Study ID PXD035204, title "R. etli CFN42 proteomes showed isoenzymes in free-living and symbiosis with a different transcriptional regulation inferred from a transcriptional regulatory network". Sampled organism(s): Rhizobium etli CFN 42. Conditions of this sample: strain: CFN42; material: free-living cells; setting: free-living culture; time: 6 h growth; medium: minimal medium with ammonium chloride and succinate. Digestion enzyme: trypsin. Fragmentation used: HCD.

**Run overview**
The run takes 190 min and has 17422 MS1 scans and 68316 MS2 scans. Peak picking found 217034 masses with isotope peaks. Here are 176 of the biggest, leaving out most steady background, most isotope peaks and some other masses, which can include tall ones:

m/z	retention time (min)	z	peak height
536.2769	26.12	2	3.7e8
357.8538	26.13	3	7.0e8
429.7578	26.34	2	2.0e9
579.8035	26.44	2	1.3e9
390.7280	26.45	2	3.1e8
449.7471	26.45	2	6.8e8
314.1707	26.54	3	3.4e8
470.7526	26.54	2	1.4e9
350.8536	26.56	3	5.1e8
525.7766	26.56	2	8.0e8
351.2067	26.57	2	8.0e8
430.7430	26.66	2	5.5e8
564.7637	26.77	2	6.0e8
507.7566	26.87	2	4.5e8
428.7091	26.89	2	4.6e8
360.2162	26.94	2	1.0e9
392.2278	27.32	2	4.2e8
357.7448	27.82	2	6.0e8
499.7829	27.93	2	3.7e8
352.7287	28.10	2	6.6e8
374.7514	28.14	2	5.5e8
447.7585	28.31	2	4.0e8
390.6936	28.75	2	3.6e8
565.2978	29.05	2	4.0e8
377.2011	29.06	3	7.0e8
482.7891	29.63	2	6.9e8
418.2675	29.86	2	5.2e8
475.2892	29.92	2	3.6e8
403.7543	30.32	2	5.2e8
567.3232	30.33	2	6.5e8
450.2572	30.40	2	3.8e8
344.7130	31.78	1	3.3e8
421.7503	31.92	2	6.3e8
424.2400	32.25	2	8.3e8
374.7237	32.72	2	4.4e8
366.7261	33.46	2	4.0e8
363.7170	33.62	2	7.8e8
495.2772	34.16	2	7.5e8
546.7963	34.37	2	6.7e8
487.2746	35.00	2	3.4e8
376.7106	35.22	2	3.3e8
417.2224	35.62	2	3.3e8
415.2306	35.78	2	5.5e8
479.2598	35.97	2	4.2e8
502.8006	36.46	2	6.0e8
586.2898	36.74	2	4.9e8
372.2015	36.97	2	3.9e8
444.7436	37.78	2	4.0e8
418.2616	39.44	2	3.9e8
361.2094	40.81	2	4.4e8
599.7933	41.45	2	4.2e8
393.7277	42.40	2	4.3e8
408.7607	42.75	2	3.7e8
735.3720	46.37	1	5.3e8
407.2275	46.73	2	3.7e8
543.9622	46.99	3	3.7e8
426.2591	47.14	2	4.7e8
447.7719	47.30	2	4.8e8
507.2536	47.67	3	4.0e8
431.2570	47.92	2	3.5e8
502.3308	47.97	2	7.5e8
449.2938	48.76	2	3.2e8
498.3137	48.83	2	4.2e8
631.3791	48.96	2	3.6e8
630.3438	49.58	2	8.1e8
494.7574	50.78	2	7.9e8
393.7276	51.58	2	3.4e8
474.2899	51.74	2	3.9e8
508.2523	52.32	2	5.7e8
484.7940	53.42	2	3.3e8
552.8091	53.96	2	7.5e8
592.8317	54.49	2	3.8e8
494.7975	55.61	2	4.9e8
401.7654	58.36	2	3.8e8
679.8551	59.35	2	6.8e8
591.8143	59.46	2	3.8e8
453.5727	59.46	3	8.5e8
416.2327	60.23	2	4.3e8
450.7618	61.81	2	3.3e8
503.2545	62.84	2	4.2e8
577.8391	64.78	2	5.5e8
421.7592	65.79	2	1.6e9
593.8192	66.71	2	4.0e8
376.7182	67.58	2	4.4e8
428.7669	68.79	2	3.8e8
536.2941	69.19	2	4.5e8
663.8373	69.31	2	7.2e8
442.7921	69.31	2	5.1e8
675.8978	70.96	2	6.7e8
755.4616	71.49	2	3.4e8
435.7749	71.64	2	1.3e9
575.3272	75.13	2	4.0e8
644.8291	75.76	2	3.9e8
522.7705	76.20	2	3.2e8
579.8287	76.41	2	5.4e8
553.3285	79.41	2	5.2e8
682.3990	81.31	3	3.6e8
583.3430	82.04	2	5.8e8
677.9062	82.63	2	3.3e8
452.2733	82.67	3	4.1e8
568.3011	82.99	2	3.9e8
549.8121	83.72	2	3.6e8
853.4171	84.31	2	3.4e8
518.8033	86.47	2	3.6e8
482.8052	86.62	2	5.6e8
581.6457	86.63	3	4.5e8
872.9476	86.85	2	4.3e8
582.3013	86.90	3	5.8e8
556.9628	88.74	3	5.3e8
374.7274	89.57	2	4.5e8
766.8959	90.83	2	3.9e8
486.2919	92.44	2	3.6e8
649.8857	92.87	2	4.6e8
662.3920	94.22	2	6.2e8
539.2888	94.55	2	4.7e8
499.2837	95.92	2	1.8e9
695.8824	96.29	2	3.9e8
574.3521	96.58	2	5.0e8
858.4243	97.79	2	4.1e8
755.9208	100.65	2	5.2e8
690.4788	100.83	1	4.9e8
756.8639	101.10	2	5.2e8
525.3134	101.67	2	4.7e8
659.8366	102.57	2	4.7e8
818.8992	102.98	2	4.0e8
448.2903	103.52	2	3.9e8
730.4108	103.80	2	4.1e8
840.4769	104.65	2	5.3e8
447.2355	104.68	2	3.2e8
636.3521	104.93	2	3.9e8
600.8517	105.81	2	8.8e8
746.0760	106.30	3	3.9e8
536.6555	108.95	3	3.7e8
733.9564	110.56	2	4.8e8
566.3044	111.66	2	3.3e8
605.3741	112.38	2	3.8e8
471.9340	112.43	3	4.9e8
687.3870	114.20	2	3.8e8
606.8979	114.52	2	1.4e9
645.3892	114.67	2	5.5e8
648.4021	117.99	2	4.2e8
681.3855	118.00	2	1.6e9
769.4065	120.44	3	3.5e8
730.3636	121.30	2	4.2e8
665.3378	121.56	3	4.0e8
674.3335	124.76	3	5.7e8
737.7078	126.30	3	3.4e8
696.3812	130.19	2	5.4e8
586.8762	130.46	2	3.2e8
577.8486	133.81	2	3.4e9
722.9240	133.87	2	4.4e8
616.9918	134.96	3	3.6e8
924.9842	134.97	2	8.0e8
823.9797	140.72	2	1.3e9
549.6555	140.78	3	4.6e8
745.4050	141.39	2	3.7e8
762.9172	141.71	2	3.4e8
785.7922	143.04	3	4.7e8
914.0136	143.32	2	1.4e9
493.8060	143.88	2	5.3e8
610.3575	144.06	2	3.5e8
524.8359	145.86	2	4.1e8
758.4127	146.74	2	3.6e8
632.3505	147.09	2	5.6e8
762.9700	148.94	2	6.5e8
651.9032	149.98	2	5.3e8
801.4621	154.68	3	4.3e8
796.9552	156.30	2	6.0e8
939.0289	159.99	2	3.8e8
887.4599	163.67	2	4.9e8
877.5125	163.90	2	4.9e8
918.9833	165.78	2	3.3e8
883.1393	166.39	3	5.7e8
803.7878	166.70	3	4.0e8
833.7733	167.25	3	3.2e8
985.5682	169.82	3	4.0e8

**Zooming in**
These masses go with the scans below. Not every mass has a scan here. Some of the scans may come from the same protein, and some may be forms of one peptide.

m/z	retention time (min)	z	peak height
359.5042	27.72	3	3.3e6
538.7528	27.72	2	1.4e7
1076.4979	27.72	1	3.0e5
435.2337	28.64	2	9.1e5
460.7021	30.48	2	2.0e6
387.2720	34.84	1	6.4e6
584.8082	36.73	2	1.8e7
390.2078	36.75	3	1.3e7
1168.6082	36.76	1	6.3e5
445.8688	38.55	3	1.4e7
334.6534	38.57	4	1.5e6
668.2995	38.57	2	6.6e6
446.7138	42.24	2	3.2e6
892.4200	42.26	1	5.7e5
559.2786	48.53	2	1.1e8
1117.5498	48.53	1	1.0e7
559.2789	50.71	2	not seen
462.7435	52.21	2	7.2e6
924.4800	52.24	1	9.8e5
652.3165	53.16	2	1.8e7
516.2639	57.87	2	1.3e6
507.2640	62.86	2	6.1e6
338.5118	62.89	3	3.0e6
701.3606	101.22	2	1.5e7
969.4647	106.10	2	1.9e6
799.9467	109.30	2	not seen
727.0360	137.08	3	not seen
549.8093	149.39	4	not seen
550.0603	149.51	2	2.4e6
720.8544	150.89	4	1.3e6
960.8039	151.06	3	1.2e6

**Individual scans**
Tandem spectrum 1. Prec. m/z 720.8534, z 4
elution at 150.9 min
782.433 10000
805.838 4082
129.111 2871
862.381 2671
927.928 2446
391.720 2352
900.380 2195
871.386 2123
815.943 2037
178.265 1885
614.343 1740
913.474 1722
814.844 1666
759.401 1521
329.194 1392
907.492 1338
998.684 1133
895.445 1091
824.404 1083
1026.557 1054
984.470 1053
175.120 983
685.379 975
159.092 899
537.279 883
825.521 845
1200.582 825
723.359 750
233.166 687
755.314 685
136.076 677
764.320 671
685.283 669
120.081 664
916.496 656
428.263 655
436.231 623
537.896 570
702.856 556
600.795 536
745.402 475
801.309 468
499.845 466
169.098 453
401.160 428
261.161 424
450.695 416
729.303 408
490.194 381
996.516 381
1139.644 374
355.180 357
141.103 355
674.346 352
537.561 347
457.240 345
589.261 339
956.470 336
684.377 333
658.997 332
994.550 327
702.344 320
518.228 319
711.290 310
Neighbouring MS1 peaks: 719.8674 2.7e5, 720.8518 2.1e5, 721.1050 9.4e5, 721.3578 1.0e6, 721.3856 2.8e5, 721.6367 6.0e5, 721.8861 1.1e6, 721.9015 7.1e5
Possible sequences: {"HHHEMEVPNEESATLLLMPAWVPGR": 0.99}
Fragment annotation: 141.10 is internal PA-CO; 159.09 is immonium W; 169.10 is internal PA; 175.12 is y1+; 329.19 is y3+; 355.18 is internal PAW; 391.72 is y7++; 401.16 is b6++; 428.26 is y4+; 450.70 is b7++; 457.24 is y8++; 614.34 is y5+; 685.28 is b11++; 685.38 is y6+; 755.31 is b13-H2O++; 764.32 is b13++; 782.43 is y7+; 801.31 is b6+; 805.84 is b14-H2O++; 814.84 is b14++; 862.38 is b15-H2O++; 871.39 is b15++; 900.38 is b7+; 913.47 is y8+; 927.93 is b16++; 984.47 is b17++; 1026.56 is y9+; 1139.64 is y10+

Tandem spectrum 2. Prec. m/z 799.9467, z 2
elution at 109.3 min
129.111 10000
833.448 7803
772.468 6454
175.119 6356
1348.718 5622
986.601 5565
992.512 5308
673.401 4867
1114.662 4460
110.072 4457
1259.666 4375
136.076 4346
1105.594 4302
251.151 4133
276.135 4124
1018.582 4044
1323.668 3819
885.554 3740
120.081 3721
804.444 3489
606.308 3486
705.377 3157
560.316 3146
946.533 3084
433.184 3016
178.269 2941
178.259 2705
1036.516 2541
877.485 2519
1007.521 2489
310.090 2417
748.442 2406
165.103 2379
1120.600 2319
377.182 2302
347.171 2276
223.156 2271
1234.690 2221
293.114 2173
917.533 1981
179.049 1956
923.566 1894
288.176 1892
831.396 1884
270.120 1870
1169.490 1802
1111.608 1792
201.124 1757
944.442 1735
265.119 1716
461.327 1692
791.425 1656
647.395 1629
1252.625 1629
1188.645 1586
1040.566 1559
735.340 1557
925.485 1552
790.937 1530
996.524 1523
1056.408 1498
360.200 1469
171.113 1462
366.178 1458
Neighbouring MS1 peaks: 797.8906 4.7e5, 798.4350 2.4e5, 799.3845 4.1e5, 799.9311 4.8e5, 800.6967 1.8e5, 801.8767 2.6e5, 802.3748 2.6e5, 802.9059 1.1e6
Possible sequences: {"LGEGQQTIVLTVQGR": 0.99}
Fragment annotation: 171.11 is b2+; 175.12 is y1+; 360.20 is y3+; 560.32 is y5+; 673.40 is y6+; 772.47 is y7+; 790.94 is prec-H2O++; 885.55 is y8+; 986.60 is y9+; 1114.66 is y10+

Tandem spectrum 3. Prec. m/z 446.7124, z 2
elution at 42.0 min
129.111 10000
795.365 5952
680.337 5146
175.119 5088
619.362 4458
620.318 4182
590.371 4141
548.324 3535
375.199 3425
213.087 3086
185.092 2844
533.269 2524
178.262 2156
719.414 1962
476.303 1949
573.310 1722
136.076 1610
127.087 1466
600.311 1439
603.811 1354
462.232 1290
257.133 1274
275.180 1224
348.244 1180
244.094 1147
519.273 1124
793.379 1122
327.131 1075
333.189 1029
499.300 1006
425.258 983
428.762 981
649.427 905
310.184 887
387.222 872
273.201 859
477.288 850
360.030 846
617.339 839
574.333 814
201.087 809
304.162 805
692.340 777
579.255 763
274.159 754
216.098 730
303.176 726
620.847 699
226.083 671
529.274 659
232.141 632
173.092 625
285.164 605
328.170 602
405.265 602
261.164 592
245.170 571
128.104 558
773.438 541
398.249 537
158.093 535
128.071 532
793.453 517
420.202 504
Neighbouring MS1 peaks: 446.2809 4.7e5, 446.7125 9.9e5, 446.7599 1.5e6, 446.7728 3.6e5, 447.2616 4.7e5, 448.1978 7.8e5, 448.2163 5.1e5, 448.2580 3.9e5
Possible sequences: {"PDFAESAR": 0.99}
Fragment annotation: 158.09 is y1-NH3+; 175.12 is y1+; 185.09 is a2+; 213.09 is b2+; 333.19 is y3+; 462.23 is y4+; 533.27 is y5+; 680.34 is y6+; 795.37 is y7+

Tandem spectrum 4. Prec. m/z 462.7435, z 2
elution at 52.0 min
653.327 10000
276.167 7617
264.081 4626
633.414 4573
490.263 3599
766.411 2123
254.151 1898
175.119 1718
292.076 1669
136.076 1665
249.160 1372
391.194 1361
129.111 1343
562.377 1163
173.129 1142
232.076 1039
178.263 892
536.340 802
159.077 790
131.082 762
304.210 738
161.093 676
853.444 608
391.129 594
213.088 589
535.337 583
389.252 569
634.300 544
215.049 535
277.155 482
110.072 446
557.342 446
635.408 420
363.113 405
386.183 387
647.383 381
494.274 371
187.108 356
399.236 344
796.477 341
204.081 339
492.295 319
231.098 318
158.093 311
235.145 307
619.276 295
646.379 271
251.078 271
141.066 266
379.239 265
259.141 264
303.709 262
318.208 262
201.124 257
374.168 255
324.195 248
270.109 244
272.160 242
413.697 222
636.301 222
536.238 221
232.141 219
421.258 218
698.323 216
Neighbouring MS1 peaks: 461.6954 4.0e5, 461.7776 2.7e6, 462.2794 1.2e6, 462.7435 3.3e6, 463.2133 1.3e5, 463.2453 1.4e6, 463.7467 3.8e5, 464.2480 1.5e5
Possible sequences: {"ASIYVDTR": 0.99}
Fragment annotation: 131.08 is a2+; 136.08 is immonium Y; 141.07 is b2-H2O+; 158.09 is y1-NH3+; 159.08 is b2+; 173.13 is internal SI-CO; 175.12 is y1+; 201.12 is internal SI; 249.16 is internal IY-CO; 254.15 is b3-H2O+; 259.14 is y2-NH3+; 272.16 is b3+; 276.17 is y2+; 277.16 is internal IY; 374.17 is y3-NH3+; 391.19 is y3+; 490.26 is y4+; 636.30 is y5-NH3+; 653.33 is y5+; 766.41 is y6+; 853.44 is y7+

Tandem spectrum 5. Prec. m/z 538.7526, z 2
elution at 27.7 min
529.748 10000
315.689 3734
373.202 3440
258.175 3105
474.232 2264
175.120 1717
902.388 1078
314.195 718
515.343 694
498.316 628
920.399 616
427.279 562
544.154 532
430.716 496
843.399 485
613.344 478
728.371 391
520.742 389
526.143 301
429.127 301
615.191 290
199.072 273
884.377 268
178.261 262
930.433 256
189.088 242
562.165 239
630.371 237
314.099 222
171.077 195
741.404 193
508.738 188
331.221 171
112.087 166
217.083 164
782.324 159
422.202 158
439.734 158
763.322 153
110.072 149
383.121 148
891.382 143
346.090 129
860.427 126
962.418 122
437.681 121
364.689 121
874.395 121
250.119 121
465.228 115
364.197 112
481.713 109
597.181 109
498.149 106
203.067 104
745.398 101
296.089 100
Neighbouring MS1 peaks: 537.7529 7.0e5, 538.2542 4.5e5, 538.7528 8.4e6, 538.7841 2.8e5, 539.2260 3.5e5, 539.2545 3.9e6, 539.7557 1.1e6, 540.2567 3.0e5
Possible sequences: {"ESDDDAIRR": 0.99}
Fragment annotation: 112.09 is immonium R-NH3; 175.12 is y1+; 189.09 is a2+; 199.07 is b2-H2O+; 203.07 is internal SD; 217.08 is b2+; 258.18 is y4++; 314.10 is b3-H2O+; 314.20 is y2-NH3+; 315.69 is y5++; 331.22 is y2+; 346.09 is internal DDD; 364.20 is y6-H2O++; 364.69 is y6-NH3++; 373.20 is y6++; 422.20 is y7-NH3++; 427.28 is y3-NH3+; 429.13 is b4-H2O+; 430.72 is y7++; 465.23 is y8-H2O++; 474.23 is y8++; 498.32 is y4-NH3+; 515.34 is y4+; 529.75 is prec-H2O++; 544.15 is b5-H2O+; 562.17 is b5+; 613.34 is y5-NH3+; 615.19 is b6-H2O+; 630.37 is y5+; 728.37 is y6-NH3+; 745.40 is y6+; 843.40 is y7-NH3+; 860.43 is y7+; 874.40 is a8+; 884.38 is b8-H2O+; 902.39 is b8+; 930.43 is y8-NH3+

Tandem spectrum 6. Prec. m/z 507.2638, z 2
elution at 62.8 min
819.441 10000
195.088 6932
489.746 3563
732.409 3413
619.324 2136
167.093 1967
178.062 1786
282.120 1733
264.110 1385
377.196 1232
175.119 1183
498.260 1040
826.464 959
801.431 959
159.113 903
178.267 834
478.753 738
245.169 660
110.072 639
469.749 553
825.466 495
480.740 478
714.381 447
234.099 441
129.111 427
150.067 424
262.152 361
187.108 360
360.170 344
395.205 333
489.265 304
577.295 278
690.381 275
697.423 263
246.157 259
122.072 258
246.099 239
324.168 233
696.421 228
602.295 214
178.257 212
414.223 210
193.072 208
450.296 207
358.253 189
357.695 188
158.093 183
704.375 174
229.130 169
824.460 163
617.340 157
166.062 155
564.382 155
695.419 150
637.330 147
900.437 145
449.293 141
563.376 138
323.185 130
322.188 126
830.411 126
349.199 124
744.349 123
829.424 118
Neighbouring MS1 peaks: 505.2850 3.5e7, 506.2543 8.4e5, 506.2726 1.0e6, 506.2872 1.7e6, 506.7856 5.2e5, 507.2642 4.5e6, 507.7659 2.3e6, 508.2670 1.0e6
Possible sequences: {"GHSLLEMAR": 0.99}
Fragment annotation: 110.07 is immonium H; 158.09 is y1-NH3+; 167.09 is a2+; 175.12 is y1+; 195.09 is b2+; 229.13 is y2-NH3+; 246.16 is y2+; 264.11 is b3-H2O+; 282.12 is b3+; 360.17 is y3-NH3+; 377.20 is y3+; 395.21 is b4+; 469.75 is y8-H2O++; 478.75 is y8++; 498.26 is prec-H2O++; 602.30 is y5-NH3+; 619.32 is y5+; 637.33 is b6+; 732.41 is y6+; 801.43 is y7-H2O+; 819.44 is y7+

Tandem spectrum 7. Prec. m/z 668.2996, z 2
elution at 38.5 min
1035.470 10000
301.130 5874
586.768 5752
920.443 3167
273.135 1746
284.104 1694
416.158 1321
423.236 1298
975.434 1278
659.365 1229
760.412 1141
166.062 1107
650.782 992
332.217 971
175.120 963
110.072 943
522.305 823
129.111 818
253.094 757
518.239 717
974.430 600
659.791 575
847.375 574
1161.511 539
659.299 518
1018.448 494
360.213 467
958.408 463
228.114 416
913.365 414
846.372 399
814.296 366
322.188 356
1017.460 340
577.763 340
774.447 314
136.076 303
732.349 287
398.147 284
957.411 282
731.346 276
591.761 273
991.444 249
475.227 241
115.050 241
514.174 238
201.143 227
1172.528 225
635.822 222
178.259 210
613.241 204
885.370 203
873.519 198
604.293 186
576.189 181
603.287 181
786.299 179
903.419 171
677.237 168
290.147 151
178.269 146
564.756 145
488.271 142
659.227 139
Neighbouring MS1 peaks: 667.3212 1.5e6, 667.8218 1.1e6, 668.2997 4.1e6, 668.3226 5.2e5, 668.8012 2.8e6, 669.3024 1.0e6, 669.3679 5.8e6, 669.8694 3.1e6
Possible sequences: {"YHDC(+57.02)THVTFR": 0.99}
Fragment annotation: 110.07 is immonium H; 136.08 is immonium Y; 175.12 is y1+; 253.09 is internal HD; 273.14 is a2+; 301.13 is b2+; 322.19 is y2+; 398.15 is b3-H2O+; 416.16 is b3+; 423.24 is y3+; 514.17 is internal HDC(+57.02)T; 518.24 is y8++; 522.31 is y4+; 576.19 is b4+; 577.76 is y9-H2O++; 586.77 is y9++; 659.23 is b5-H2O+; 659.30 is prec-H2O++; 659.37 is y5+; 659.79 is prec-NH3++; 677.24 is b5+; 760.41 is y6+; 786.30 is a6+; 814.30 is b6+; 885.37 is a7+; 903.42 is y7-NH3+; 913.37 is b7+; 920.44 is y7+; 1017.46 is y8-H2O+; 1018.45 is y8-NH3+; 1035.47 is y8+; 1172.53 is y9+

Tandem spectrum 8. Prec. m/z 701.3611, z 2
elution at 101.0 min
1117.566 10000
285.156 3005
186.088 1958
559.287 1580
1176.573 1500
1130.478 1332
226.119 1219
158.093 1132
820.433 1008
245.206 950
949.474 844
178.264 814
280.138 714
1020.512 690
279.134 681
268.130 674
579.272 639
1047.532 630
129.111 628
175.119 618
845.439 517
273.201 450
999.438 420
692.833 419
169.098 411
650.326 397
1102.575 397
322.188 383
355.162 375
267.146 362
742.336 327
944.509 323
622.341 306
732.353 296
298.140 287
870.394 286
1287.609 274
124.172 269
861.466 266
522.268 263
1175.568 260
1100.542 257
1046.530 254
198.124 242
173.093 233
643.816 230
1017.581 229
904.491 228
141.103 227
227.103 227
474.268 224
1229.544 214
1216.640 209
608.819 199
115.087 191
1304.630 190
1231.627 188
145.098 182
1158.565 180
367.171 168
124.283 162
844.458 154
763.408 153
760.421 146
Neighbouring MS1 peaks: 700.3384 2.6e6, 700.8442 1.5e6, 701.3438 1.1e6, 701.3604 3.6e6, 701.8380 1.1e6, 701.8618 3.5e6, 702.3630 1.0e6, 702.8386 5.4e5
Possible sequences: {"NAVPAEGLQAEFR": 0.99}
Fragment annotation: 141.10 is internal PA-CO; 158.09 is a2+; 169.10 is internal PA; 175.12 is y1+; 186.09 is b2+; 267.15 is b3-H2O+; 268.13 is b3-NH3+; 285.16 is b3+; 298.14 is internal PAE; 322.19 is y2+; 355.16 is internal PAEG; 522.27 is y4+; 559.29 is y10++; 608.82 is y11++; 650.33 is y5+; 763.41 is y6+; 820.43 is y7+; 949.47 is y8+; 1020.51 is y9+; 1100.54 is y10-NH3+; 1117.57 is y10+; 1216.64 is y11+

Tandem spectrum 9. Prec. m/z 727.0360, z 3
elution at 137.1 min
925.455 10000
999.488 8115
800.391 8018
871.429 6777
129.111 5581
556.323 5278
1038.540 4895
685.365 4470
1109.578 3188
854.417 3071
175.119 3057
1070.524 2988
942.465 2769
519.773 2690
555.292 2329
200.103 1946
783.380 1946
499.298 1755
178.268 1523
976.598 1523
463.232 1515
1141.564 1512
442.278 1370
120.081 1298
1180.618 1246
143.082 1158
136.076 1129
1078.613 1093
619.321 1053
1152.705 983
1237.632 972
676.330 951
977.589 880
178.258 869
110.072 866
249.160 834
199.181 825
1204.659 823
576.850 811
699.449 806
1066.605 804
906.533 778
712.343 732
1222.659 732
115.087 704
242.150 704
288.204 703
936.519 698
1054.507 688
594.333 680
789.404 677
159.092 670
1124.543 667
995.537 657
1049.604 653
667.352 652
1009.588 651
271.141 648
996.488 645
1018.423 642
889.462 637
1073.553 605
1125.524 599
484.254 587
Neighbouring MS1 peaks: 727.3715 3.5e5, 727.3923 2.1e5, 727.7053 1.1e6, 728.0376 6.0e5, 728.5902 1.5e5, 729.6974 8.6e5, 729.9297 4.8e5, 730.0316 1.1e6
Possible sequences: {"AAVDAFHAAAIAAGAADEGGPGLR": 0.99}
Fragment annotation: 110.07 is immonium H; 115.09 is a2+; 120.08 is immonium F; 143.08 is b2+; 175.12 is y1+; 200.10 is internal AAG; 242.15 is b3+; 271.14 is internal AAGA; 288.20 is y2+; 442.28 is y4+; 463.23 is b10++; 499.30 is y5+; 519.77 is b11++; 555.29 is b12++; 556.32 is y6+; 619.32 is b14++; 667.35 is y7-H2O+; 685.37 is y7+; 712.34 is b7+; 783.38 is b8+; 800.39 is y8+; 854.42 is b9+; 871.43 is y9+; 925.46 is b10+; 942.47 is y10+; 999.49 is y11+; 1038.54 is b11+; 1070.52 is y12+; 1109.58 is b12+; 1124.54 is y13-NH3+; 1141.56 is y13+; 1180.62 is b13+; 1237.63 is b14+

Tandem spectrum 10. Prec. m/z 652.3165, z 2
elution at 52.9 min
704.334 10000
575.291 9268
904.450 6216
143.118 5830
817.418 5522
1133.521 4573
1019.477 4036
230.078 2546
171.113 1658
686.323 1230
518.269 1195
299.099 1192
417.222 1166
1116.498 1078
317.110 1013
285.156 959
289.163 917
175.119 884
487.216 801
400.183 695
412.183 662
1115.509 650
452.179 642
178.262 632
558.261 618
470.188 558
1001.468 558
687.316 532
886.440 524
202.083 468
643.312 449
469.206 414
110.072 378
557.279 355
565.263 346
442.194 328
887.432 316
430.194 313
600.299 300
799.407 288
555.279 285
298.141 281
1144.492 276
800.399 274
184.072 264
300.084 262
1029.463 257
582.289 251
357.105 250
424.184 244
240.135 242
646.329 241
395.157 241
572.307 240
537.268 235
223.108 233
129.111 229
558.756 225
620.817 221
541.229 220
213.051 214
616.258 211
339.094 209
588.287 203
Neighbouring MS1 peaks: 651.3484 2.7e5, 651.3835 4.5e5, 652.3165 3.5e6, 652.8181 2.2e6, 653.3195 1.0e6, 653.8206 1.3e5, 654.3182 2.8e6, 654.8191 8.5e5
Possible sequences: {"GINDSLEGTQNR": 0.99}
Fragment annotation: 143.12 is a2+; 171.11 is b2+; 175.12 is y1+; 202.08 is internal ND-CO; 230.08 is internal ND; 285.16 is b3+; 289.16 is y2+; 299.10 is internal NDS-H2O; 317.11 is internal NDS; 400.18 is b4+; 417.22 is y3+; 430.19 is internal INDS; 469.21 is b5-H2O+; 470.19 is b5-NH3+; 487.22 is b5+; 518.27 is y4+; 557.28 is y5-H2O+; 558.26 is y5-NH3+; 558.76 is y10-NH3++; 572.31 is a6+; 575.29 is y5+; 582.29 is b6-H2O+; 600.30 is b6+; 643.31 is prec-H2O++; 686.32 is y6-H2O+; 704.33 is y6+; 799.41 is y7-H2O+; 800.40 is y7-NH3+; 817.42 is y7+; 886.44 is y8-H2O+; 887.43 is y8-NH3+; 904.45 is y8+; 1001.47 is y9-H2O+; 1019.48 is y9+; 1115.51 is y10-H2O+; 1116.50 is y10-NH3+; 1133.52 is y10+

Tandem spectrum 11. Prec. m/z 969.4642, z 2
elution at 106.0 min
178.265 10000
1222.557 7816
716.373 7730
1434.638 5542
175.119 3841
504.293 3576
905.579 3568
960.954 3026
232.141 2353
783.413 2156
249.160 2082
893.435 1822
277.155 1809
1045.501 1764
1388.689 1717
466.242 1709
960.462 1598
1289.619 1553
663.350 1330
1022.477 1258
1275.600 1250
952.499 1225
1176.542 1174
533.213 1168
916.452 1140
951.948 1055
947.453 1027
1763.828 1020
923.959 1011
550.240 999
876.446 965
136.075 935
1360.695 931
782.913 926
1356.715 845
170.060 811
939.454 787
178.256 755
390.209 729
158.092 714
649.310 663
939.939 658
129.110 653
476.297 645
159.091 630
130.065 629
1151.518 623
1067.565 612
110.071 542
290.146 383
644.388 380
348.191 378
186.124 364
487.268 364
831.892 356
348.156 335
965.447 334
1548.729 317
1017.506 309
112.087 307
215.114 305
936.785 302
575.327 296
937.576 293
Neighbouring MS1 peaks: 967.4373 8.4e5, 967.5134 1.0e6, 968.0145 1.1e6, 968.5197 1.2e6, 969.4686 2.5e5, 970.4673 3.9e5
Possible sequences: {"YLARPDAEEMLVC(+57.02)GTGR": 0.99}
Fragment annotation: 112.09 is immonium R-NH3; 136.08 is immonium Y; 158.09 is y1-NH3+; 175.12 is y1+; 215.11 is y2-NH3+; 232.14 is y2+; 249.16 is a2+; 277.16 is b2+; 348.19 is b3+; 390.21 is y4+; 476.30 is a4+; 487.27 is b4-NH3+; 504.29 is b4+; 533.21 is y5-NH3+; 550.24 is y5+; 649.31 is y6+; 716.37 is b6+; 893.44 is y8+; 916.45 is b8+; 960.46 is prec-H2O++; 960.95 is prec-NH3++; 1017.51 is a9+; 1022.48 is y9+; 1045.50 is b9+; 1151.52 is y10+; 1176.54 is b10+; 1222.56 is y11+; 1289.62 is b11+; 1360.70 is a12+; 1388.69 is b12+; 1434.64 is y13+; 1548.73 is b13+

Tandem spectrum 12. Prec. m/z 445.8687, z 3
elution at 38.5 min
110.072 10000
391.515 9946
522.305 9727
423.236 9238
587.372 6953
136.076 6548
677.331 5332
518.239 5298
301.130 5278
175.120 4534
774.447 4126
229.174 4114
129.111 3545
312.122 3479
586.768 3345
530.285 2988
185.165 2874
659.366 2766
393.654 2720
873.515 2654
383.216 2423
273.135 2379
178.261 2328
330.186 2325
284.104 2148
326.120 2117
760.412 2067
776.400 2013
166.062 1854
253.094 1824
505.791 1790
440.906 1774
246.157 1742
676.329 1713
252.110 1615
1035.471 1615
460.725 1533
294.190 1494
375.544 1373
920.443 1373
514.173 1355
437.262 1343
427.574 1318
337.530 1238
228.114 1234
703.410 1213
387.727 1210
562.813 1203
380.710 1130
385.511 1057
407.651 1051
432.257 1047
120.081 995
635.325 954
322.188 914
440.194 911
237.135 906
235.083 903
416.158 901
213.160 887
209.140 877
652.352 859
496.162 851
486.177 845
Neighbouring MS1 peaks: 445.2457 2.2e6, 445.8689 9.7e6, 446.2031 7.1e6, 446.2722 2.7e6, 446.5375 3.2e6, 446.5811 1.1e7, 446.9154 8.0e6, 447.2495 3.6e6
The same neutral mass as scan 7, at another charge and at about the same time. Recurring here: scan 7's y3+, y4+, y5+, y6+, y7+, y8+, y8++ and y9++.
Possible sequences: {"YHDC(+57.02)THVTFR": 0.99}
Fragment annotation: 110.07 is immonium H; 120.08 is immonium F; 136.08 is immonium Y; 175.12 is y1+; 209.14 is internal HV-CO; 237.14 is internal HV; 253.09 is internal HD; 273.14 is a2+; 301.13 is b2+; 322.19 is y2+; 330.19 is y5++; 380.71 is y6++; 391.52 is y9+++; 407.65 is b6++; 416.16 is b3+; 423.24 is y3+; 440.19 is prec-NH3+++; 460.73 is y7++; 514.17 is internal HDC(+57.02)T; 518.24 is y8++; 522.31 is y4+; 586.77 is y9++; 659.37 is y5+; 760.41 is y6+; 920.44 is y7+; 1035.47 is y8+

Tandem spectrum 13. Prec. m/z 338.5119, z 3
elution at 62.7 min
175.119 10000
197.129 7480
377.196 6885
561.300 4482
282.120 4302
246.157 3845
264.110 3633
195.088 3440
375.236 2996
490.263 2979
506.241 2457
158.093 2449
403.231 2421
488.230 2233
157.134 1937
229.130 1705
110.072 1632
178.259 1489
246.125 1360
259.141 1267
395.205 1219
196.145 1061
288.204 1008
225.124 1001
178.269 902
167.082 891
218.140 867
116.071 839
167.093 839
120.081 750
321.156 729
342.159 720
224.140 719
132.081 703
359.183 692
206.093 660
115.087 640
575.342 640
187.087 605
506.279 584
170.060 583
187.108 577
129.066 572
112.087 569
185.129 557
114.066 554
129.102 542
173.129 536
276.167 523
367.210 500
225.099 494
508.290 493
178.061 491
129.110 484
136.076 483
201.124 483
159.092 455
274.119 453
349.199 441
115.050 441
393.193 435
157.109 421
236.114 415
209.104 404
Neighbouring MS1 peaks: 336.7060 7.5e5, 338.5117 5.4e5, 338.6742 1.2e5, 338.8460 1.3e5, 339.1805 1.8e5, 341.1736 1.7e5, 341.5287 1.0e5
Same neutral mass as scan 6, in a different charge state and at about the same time. Shared peaks include that scan's b2+, b3+, b4+, y1+, y2+ and y3+.
Possible sequences: {"GHSLLEMAR": 0.99}
Fragment annotation: 110.07 is immonium H; 112.09 is immonium R-NH3; 157.11 is y1-H2O+; 158.09 is y1-NH3+; 167.09 is a2+; 173.13 is internal SL-CO; 175.12 is y1+; 195.09 is b2+; 201.12 is internal SL; 225.10 is internal HS; 229.13 is y2-NH3+; 246.16 is y2+; 264.11 is b3-H2O+; 282.12 is b3+; 367.21 is a4+; 377.20 is y3+; 395.21 is b4+; 488.23 is y4-H2O+; 506.24 is y4+; 508.29 is b5+

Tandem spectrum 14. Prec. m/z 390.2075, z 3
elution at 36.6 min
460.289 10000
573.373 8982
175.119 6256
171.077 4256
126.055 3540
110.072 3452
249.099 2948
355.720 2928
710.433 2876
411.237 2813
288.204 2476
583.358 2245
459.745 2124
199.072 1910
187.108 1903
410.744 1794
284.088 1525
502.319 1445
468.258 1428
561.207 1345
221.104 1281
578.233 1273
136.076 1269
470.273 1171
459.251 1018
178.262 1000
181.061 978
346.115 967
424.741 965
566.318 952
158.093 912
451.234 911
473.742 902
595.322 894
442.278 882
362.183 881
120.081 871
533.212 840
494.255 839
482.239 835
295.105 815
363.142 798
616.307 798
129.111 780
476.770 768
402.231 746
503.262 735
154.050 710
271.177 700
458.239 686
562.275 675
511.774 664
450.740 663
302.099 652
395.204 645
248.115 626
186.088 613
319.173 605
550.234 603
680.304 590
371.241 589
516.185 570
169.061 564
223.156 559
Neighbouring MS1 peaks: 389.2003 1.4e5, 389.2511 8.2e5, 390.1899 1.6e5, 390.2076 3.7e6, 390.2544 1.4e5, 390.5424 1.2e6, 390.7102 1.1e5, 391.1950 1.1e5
Possible sequences: {"ESNQHLATLR": 0.99}
Fragment annotation: 110.07 is immonium H; 158.09 is y1-NH3+; 175.12 is y1+; 199.07 is b2-H2O+; 271.18 is y2-NH3+; 288.20 is y2+; 355.72 is y6++; 371.24 is y3-H2O+; 410.74 is y7-H2O++; 411.24 is y7-NH3++; 442.28 is y4-H2O+; 460.29 is y4+; 468.26 is y8-NH3++; 476.77 is y8++; 511.77 is y9-NH3++; 573.37 is y5+; 578.23 is b5-H2O+; 710.43 is y6+

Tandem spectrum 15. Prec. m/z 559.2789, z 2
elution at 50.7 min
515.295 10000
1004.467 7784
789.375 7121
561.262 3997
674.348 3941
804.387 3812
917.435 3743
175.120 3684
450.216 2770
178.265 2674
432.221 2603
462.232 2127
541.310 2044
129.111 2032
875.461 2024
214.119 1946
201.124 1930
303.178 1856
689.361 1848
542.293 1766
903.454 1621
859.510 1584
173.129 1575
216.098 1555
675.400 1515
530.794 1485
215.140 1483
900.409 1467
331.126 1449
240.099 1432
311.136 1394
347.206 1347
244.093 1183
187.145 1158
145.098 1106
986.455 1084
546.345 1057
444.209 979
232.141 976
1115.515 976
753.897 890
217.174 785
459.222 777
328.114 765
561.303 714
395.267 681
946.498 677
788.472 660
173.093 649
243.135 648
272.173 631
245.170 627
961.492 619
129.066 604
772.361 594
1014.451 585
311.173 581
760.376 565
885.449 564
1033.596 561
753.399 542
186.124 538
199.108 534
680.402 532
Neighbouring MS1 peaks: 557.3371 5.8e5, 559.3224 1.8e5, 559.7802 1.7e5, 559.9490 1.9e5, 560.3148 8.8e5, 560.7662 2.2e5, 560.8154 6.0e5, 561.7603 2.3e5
Possible sequences: {"ISQDLEEAGR": 0.99}
Fragment annotation: 129.07 is internal AG; 173.13 is a2+; 175.12 is y1+; 201.12 is b2+; 215.14 is internal LE-CO; 216.10 is internal SQ; 232.14 is y2+; 243.14 is internal LE; 244.09 is internal QD; 303.18 is y3+; 311.17 is b3-H2O+; 331.13 is internal SQD; 432.22 is y4+; 444.21 is b4+; 450.22 is y8-H2O++; 459.22 is y8++; 561.26 is y5+; 674.35 is y6+; 789.38 is y7+; 900.41 is y8-NH3+; 917.44 is y8+; 986.46 is y9-H2O+; 1004.47 is y9+

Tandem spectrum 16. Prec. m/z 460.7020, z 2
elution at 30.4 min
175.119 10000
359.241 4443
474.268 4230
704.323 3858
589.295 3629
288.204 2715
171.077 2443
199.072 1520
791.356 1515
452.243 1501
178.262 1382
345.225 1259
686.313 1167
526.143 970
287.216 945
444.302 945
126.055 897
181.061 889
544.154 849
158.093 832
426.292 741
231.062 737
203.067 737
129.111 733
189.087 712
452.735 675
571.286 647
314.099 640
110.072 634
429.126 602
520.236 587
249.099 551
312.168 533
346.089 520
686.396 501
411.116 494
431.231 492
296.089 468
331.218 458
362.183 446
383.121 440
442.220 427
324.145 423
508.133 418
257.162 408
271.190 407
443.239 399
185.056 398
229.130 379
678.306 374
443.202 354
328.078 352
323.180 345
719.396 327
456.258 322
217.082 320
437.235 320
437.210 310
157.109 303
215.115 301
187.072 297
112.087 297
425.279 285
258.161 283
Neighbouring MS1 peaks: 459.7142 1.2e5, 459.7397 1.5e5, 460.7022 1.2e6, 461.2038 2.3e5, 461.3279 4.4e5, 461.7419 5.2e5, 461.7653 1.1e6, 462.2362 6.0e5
Against scan 5, this peptide measures about 156.10 Da lighter. Recurring here: scan 5's b2+ and y1+. Shifted by that mass: scan 5's y4+ to 359.24 (y3+ here), y5+ to 474.27 (y4+ here), y6+ to 589.30 (y5+ here), y7+ to 704.32 (y6+ here).
Possible sequences: {"ESDDDAIR": 0.99}
Fragment annotation: 112.09 is immonium R-NH3; 157.11 is y1-H2O+; 158.09 is y1-NH3+; 175.12 is y1+; 185.06 is internal SD-H2O; 187.07 is internal DA; 189.09 is a2+; 199.07 is b2-H2O+; 203.07 is internal SD; 217.08 is b2+; 231.06 is internal DD; 288.20 is y2+; 314.10 is b3-H2O+; 346.09 is internal DDD; 359.24 is y3+; 429.13 is b4-H2O+; 456.26 is y4-H2O+; 474.27 is y4+; 544.15 is b5-H2O+; 571.29 is y5-H2O+; 589.30 is y5+; 686.31 is y6-H2O+; 704.32 is y6+; 791.36 is y7+

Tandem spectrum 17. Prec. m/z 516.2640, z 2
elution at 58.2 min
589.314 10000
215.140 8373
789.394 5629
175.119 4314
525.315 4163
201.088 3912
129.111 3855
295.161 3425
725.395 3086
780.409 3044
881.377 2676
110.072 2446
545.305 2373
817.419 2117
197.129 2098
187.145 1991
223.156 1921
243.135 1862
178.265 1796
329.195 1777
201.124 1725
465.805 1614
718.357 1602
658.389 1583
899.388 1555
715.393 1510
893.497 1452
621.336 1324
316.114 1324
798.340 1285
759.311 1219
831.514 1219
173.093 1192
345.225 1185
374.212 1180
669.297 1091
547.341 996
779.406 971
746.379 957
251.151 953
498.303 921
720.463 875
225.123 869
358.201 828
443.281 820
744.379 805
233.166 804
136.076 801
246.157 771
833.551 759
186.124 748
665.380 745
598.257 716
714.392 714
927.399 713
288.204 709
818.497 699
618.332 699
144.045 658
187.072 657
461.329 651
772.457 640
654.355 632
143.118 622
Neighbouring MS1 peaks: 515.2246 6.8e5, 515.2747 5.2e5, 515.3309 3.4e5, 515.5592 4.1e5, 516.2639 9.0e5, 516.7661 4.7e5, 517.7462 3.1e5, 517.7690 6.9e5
Possible sequences: {"EIAEPM(+15.99)GIR": 0.99}
Fragment annotation: 175.12 is y1+; 215.14 is a2+; 225.12 is b2-H2O+; 243.14 is b2+; 288.20 is y2+; 295.16 is y5++; 345.23 is y3+; 525.32 is y5-CH4SO+; 589.31 is y5+; 654.36 is y6-CH4SO+; 669.30 is b6-H2O+; 718.36 is y6+; 725.40 is y7-CH4SO+; 789.39 is y7+

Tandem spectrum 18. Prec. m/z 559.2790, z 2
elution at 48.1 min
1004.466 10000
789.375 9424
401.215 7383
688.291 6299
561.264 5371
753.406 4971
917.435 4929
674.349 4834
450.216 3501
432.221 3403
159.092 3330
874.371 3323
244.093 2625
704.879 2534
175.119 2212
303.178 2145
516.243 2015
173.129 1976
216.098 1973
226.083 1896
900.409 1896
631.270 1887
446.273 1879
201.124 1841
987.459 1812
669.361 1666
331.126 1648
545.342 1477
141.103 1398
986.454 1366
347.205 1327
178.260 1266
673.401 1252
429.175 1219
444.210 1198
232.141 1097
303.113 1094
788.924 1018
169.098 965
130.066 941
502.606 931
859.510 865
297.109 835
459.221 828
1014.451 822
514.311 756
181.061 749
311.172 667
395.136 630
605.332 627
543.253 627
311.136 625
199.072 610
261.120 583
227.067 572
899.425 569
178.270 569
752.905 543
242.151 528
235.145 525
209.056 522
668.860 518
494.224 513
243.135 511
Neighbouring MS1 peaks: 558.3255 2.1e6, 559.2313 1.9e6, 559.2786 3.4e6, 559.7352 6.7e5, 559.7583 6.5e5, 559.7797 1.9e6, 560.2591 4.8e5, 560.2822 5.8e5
Same precursor as scan 15, but 3 min earlier. The peaks in common include that scan's y3+, y4+, y5+, y6+, y7+, y8+, y8++ and y9+.
Possible sequences: {"ISQDLEEAGR": 0.99}
Fragment annotation: 173.13 is a2+; 175.12 is y1+; 201.12 is b2+; 216.10 is internal SQ; 232.14 is y2+; 243.14 is internal LE; 303.18 is y3+; 311.17 is b3-H2O+; 331.13 is internal SQD; 432.22 is y4+; 444.21 is b4+; 450.22 is y8-H2O++; 459.22 is y8++; 494.22 is y9-NH3++; 543.25 is y5-H2O+; 561.26 is y5+; 674.35 is y6+; 789.38 is y7+; 899.43 is y8-H2O+; 900.41 is y8-NH3+; 917.44 is y8+; 986.45 is y9-H2O+; 1004.47 is y9+
Probable second peptide in the scan: ENWGDDPER (2+), giving 244.09 is b2+; 401.22 is y3+; 516.24 is y4+; 631.27 is y5+; 688.29 is y6+; 874.37 is y7+

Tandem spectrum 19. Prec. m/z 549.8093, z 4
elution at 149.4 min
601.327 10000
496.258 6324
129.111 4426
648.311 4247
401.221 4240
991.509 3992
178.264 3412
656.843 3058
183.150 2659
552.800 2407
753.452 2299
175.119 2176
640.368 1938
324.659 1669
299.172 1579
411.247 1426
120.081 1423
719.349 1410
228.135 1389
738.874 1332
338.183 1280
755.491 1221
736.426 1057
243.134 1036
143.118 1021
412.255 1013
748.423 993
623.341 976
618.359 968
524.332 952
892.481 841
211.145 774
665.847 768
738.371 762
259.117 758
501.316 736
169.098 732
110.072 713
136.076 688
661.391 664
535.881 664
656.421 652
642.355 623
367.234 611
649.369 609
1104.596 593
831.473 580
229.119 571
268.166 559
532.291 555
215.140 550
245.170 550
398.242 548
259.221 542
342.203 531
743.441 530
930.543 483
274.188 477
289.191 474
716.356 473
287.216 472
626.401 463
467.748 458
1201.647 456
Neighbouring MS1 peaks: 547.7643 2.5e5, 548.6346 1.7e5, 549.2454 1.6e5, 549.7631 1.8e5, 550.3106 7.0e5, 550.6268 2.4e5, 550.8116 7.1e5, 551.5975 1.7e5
Possible sequences: {"LNAIVELLEPIGGESHLHVR": 0.99}
Fragment annotation: 110.07 is immonium H; 175.12 is y1+; 183.15 is internal PI-CO; 211.15 is internal PI; 215.14 is internal EL-CO; 228.14 is b2+; 229.12 is internal VE; 243.13 is internal EL; 268.17 is internal PIG; 274.19 is y2+; 299.17 is b3+; 338.18 is internal SHL; 342.20 is internal IVE; 398.24 is internal NAIV; 401.22 is y11+++; 411.25 is y3+; 412.26 is b4+; 467.75 is y8++; 496.26 is y9++; 524.33 is y4+; 552.80 is y10++; 601.33 is y11++; 623.34 is b6-NH3+; 640.37 is b6+; 656.84 is y12-H2O++; 661.39 is y5+; 665.85 is y12++; 736.43 is b7-NH3+; 748.42 is y6+; 753.45 is b7+; 991.51 is y9+; 1104.60 is y10+; 1201.65 is y11+

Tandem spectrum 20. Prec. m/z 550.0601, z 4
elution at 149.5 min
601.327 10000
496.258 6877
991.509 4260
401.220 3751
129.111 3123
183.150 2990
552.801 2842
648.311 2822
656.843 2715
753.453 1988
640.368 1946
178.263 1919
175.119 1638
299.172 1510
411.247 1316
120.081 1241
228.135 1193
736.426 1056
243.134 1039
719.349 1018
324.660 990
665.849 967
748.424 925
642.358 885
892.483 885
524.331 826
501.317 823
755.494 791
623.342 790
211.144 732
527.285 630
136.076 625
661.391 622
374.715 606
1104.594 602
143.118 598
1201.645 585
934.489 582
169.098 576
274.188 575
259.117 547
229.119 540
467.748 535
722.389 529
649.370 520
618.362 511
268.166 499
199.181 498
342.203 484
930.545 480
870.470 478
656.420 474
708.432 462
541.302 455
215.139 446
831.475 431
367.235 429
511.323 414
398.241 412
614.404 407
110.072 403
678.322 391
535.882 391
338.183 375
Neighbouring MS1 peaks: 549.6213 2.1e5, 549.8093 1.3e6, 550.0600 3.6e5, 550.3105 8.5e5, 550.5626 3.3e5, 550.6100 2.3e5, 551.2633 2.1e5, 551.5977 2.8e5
Possible sequences: {"LNAIVELLEPIGGESHLHVR picked at isotope +1": 0.99}
Fragment annotation: 110.07 is immonium H; 175.12 is y1+; 183.15 is internal PI-CO; 211.14 is internal PI; 215.14 is internal EL-CO; 228.14 is b2+; 229.12 is internal VE; 243.13 is internal EL; 268.17 is internal PIG; 274.19 is y2+; 299.17 is b3+; 338.18 is internal SHL; 342.20 is internal IVE; 374.72 is y6++; 398.24 is internal NAIV; 401.22 is y11+++; 411.25 is y3+; 467.75 is y8++; 496.26 is y9++; 511.32 is b5+; 524.33 is y4+; 552.80 is y10++; 601.33 is y11++; 623.34 is b6-NH3+; 640.37 is b6+; 656.84 is y12-H2O++; 661.39 is y5+; 665.85 is y12++; 722.39 is y13++; 736.43 is b7-NH3+; 748.42 is y6+; 753.45 is b7+; 934.49 is y8+; 991.51 is y9+; 1104.59 is y10+; 1201.65 is y11+

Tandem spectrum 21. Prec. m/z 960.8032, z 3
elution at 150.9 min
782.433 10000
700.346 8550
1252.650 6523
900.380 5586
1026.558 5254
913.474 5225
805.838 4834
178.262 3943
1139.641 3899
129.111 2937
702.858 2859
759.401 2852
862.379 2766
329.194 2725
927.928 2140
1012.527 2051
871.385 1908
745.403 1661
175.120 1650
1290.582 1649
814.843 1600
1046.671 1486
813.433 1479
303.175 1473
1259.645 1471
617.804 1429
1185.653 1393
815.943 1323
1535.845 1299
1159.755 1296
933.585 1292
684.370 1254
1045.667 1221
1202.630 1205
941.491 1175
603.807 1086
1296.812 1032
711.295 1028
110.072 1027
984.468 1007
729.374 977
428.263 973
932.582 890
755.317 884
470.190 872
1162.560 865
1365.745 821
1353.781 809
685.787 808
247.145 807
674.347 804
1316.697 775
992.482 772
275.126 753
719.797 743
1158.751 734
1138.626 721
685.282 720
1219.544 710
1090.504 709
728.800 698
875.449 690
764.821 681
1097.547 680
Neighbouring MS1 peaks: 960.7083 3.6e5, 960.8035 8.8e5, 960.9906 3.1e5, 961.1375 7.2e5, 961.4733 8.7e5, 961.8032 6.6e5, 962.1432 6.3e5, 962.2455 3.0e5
Same neutral mass as scan 1, in a different charge state and at about the same time. Recurring here: that scan's b17++, y1+, y3+, y4+, y7+, y8+, y9+ and y10+.
Possible sequences: {"HHHEMEVPNEESATLLLMPAWVPGR": 0.99}
Fragment annotation: 110.07 is immonium H; 175.12 is y1+; 275.13 is b2+; 329.19 is y3+; 428.26 is y4+; 470.19 is internal PNEE; 685.28 is b11++; 685.79 is b11++ 13C; 719.80 is b12-H2O++; 728.80 is b12++; 755.32 is b13-H2O++; 782.43 is y7+; 805.84 is b14-H2O++; 814.84 is b14++; 862.38 is b15-H2O++; 871.39 is b15++; 900.38 is b7+; 913.47 is y8+; 927.93 is b16++; 984.47 is b17++; 1026.56 is y9+; 1139.64 is y10+; 1353.78 is y12+

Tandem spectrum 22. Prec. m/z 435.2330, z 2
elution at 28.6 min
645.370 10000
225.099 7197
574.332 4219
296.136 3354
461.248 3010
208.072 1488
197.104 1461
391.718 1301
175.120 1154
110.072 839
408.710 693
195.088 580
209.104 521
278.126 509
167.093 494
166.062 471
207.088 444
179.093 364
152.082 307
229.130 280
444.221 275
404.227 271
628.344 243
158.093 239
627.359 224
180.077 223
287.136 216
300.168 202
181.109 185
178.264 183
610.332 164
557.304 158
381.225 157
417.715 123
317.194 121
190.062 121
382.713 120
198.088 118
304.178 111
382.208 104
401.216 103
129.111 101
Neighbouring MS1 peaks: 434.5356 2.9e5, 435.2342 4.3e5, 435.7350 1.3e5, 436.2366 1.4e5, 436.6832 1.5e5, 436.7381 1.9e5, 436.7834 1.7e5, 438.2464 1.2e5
Possible sequences: {"SHAIGSAAR": 0.99}
Fragment annotation: 110.07 is immonium H; 158.09 is y1-NH3+; 175.12 is y1+; 181.11 is internal HA-CO; 197.10 is a2+; 207.09 is b2-H2O+; 209.10 is internal HA; 225.10 is b2+; 229.13 is y2-NH3+; 278.13 is b3-H2O+; 287.14 is internal GSAA; 296.14 is b3+; 300.17 is y3-NH3+; 317.19 is y3+; 382.71 is y8-H2O++; 391.72 is y8++; 404.23 is y4+; 444.22 is y5-NH3+; 461.25 is y5+; 557.30 is y6-NH3+; 574.33 is y6+; 627.36 is y7-H2O+; 628.34 is y7-NH3+; 645.37 is y7+

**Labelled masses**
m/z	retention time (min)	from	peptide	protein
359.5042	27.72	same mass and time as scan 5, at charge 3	ESDDDAIRR	ocdch1
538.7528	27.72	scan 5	ESDDDAIRR	ocdch1
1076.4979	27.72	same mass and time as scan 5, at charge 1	ESDDDAIRR	ocdch1
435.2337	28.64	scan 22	SHAIGSAAR	atpF2
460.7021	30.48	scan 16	ESDDDAIR	ocdch1
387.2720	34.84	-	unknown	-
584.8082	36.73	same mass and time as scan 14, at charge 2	ESNQHLATLR	gsh
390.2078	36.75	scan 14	ESNQHLATLR	gsh
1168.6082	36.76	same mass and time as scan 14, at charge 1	ESNQHLATLR	gsh
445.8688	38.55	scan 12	YHDC(+57.02)THVTFR	gsh
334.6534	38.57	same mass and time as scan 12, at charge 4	YHDC(+57.02)THVTFR	gsh
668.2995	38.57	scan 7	YHDC(+57.02)THVTFR	gsh
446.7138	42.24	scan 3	PDFAESAR	ugpC3
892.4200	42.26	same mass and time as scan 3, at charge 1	PDFAESAR	ugpC3
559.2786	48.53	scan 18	ISQDLEEAGR	atpF2
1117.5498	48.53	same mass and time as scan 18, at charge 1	ISQDLEEAGR	atpF2
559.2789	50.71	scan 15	ISQDLEEAGR	atpF2
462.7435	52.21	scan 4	ASIYVDTR	ocdch1
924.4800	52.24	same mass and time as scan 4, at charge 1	ASIYVDTR	ocdch1
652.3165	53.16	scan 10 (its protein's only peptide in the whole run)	GINDSLEGTQNR	flaCch3 (rests on one peptide)
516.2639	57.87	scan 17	EIAEPM(+15.99)GIR	gsh
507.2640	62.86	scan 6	GHSLLEMAR	gsh
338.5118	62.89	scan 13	GHSLLEMAR	gsh
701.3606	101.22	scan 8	NAVPAEGLQAEFR	gsh
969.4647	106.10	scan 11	YLARPDAEEMLVC(+57.02)GTGR	ocdch1
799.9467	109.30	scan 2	LGEGQQTIVLTVQGR	ugpC3
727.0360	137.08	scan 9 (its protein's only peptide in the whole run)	AAVDAFHAAAIAAGAADEGGPGLR	Lactoylglutathione lyase protein (Q2KC34) (rests on one peptide)
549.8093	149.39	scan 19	LNAIVELLEPIGGESHLHVR	ugpC3
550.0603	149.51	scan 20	LNAIVELLEPIGGESHLHVR picked at isotope +1	ugpC3
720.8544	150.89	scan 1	HHHEMEVPNEESATLLLMPAWVPGR	ocdch1
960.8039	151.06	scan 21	HHHEMEVPNEESATLLLMPAWVPGR	ocdch1

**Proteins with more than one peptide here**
- Scans 1, 4, 5, 11, 16 and 21: 5 peptides of Ornithine cyclodeaminase protein (ocdch1, Q2KE45). These scans cover residues 36-60, 119-135 and 227-243 of its 315 residues.
- Scans 2, 3, 19 and 20: 3 peptides of sn-glycerol-3-phosphate import ATP-binding protein UgpC 3 (ugpC3, Q2K1C8). These scans cover residues 284-326 of its 348 residues.
- Scans 6, 7, 8, 12, 13, 14 and 17: 5 peptides of Glutamate--cysteine ligase (gsh, Q2KC22). These scans cover residues 116-134, 274-283 and 371-392 of its 457 residues.
- Scans 15, 18 and 22: 2 peptides of ATP synthase subunit b 2 (atpF2, Q2KBV9). These scans cover residues 91-100 and 123-131 of its 207 residues.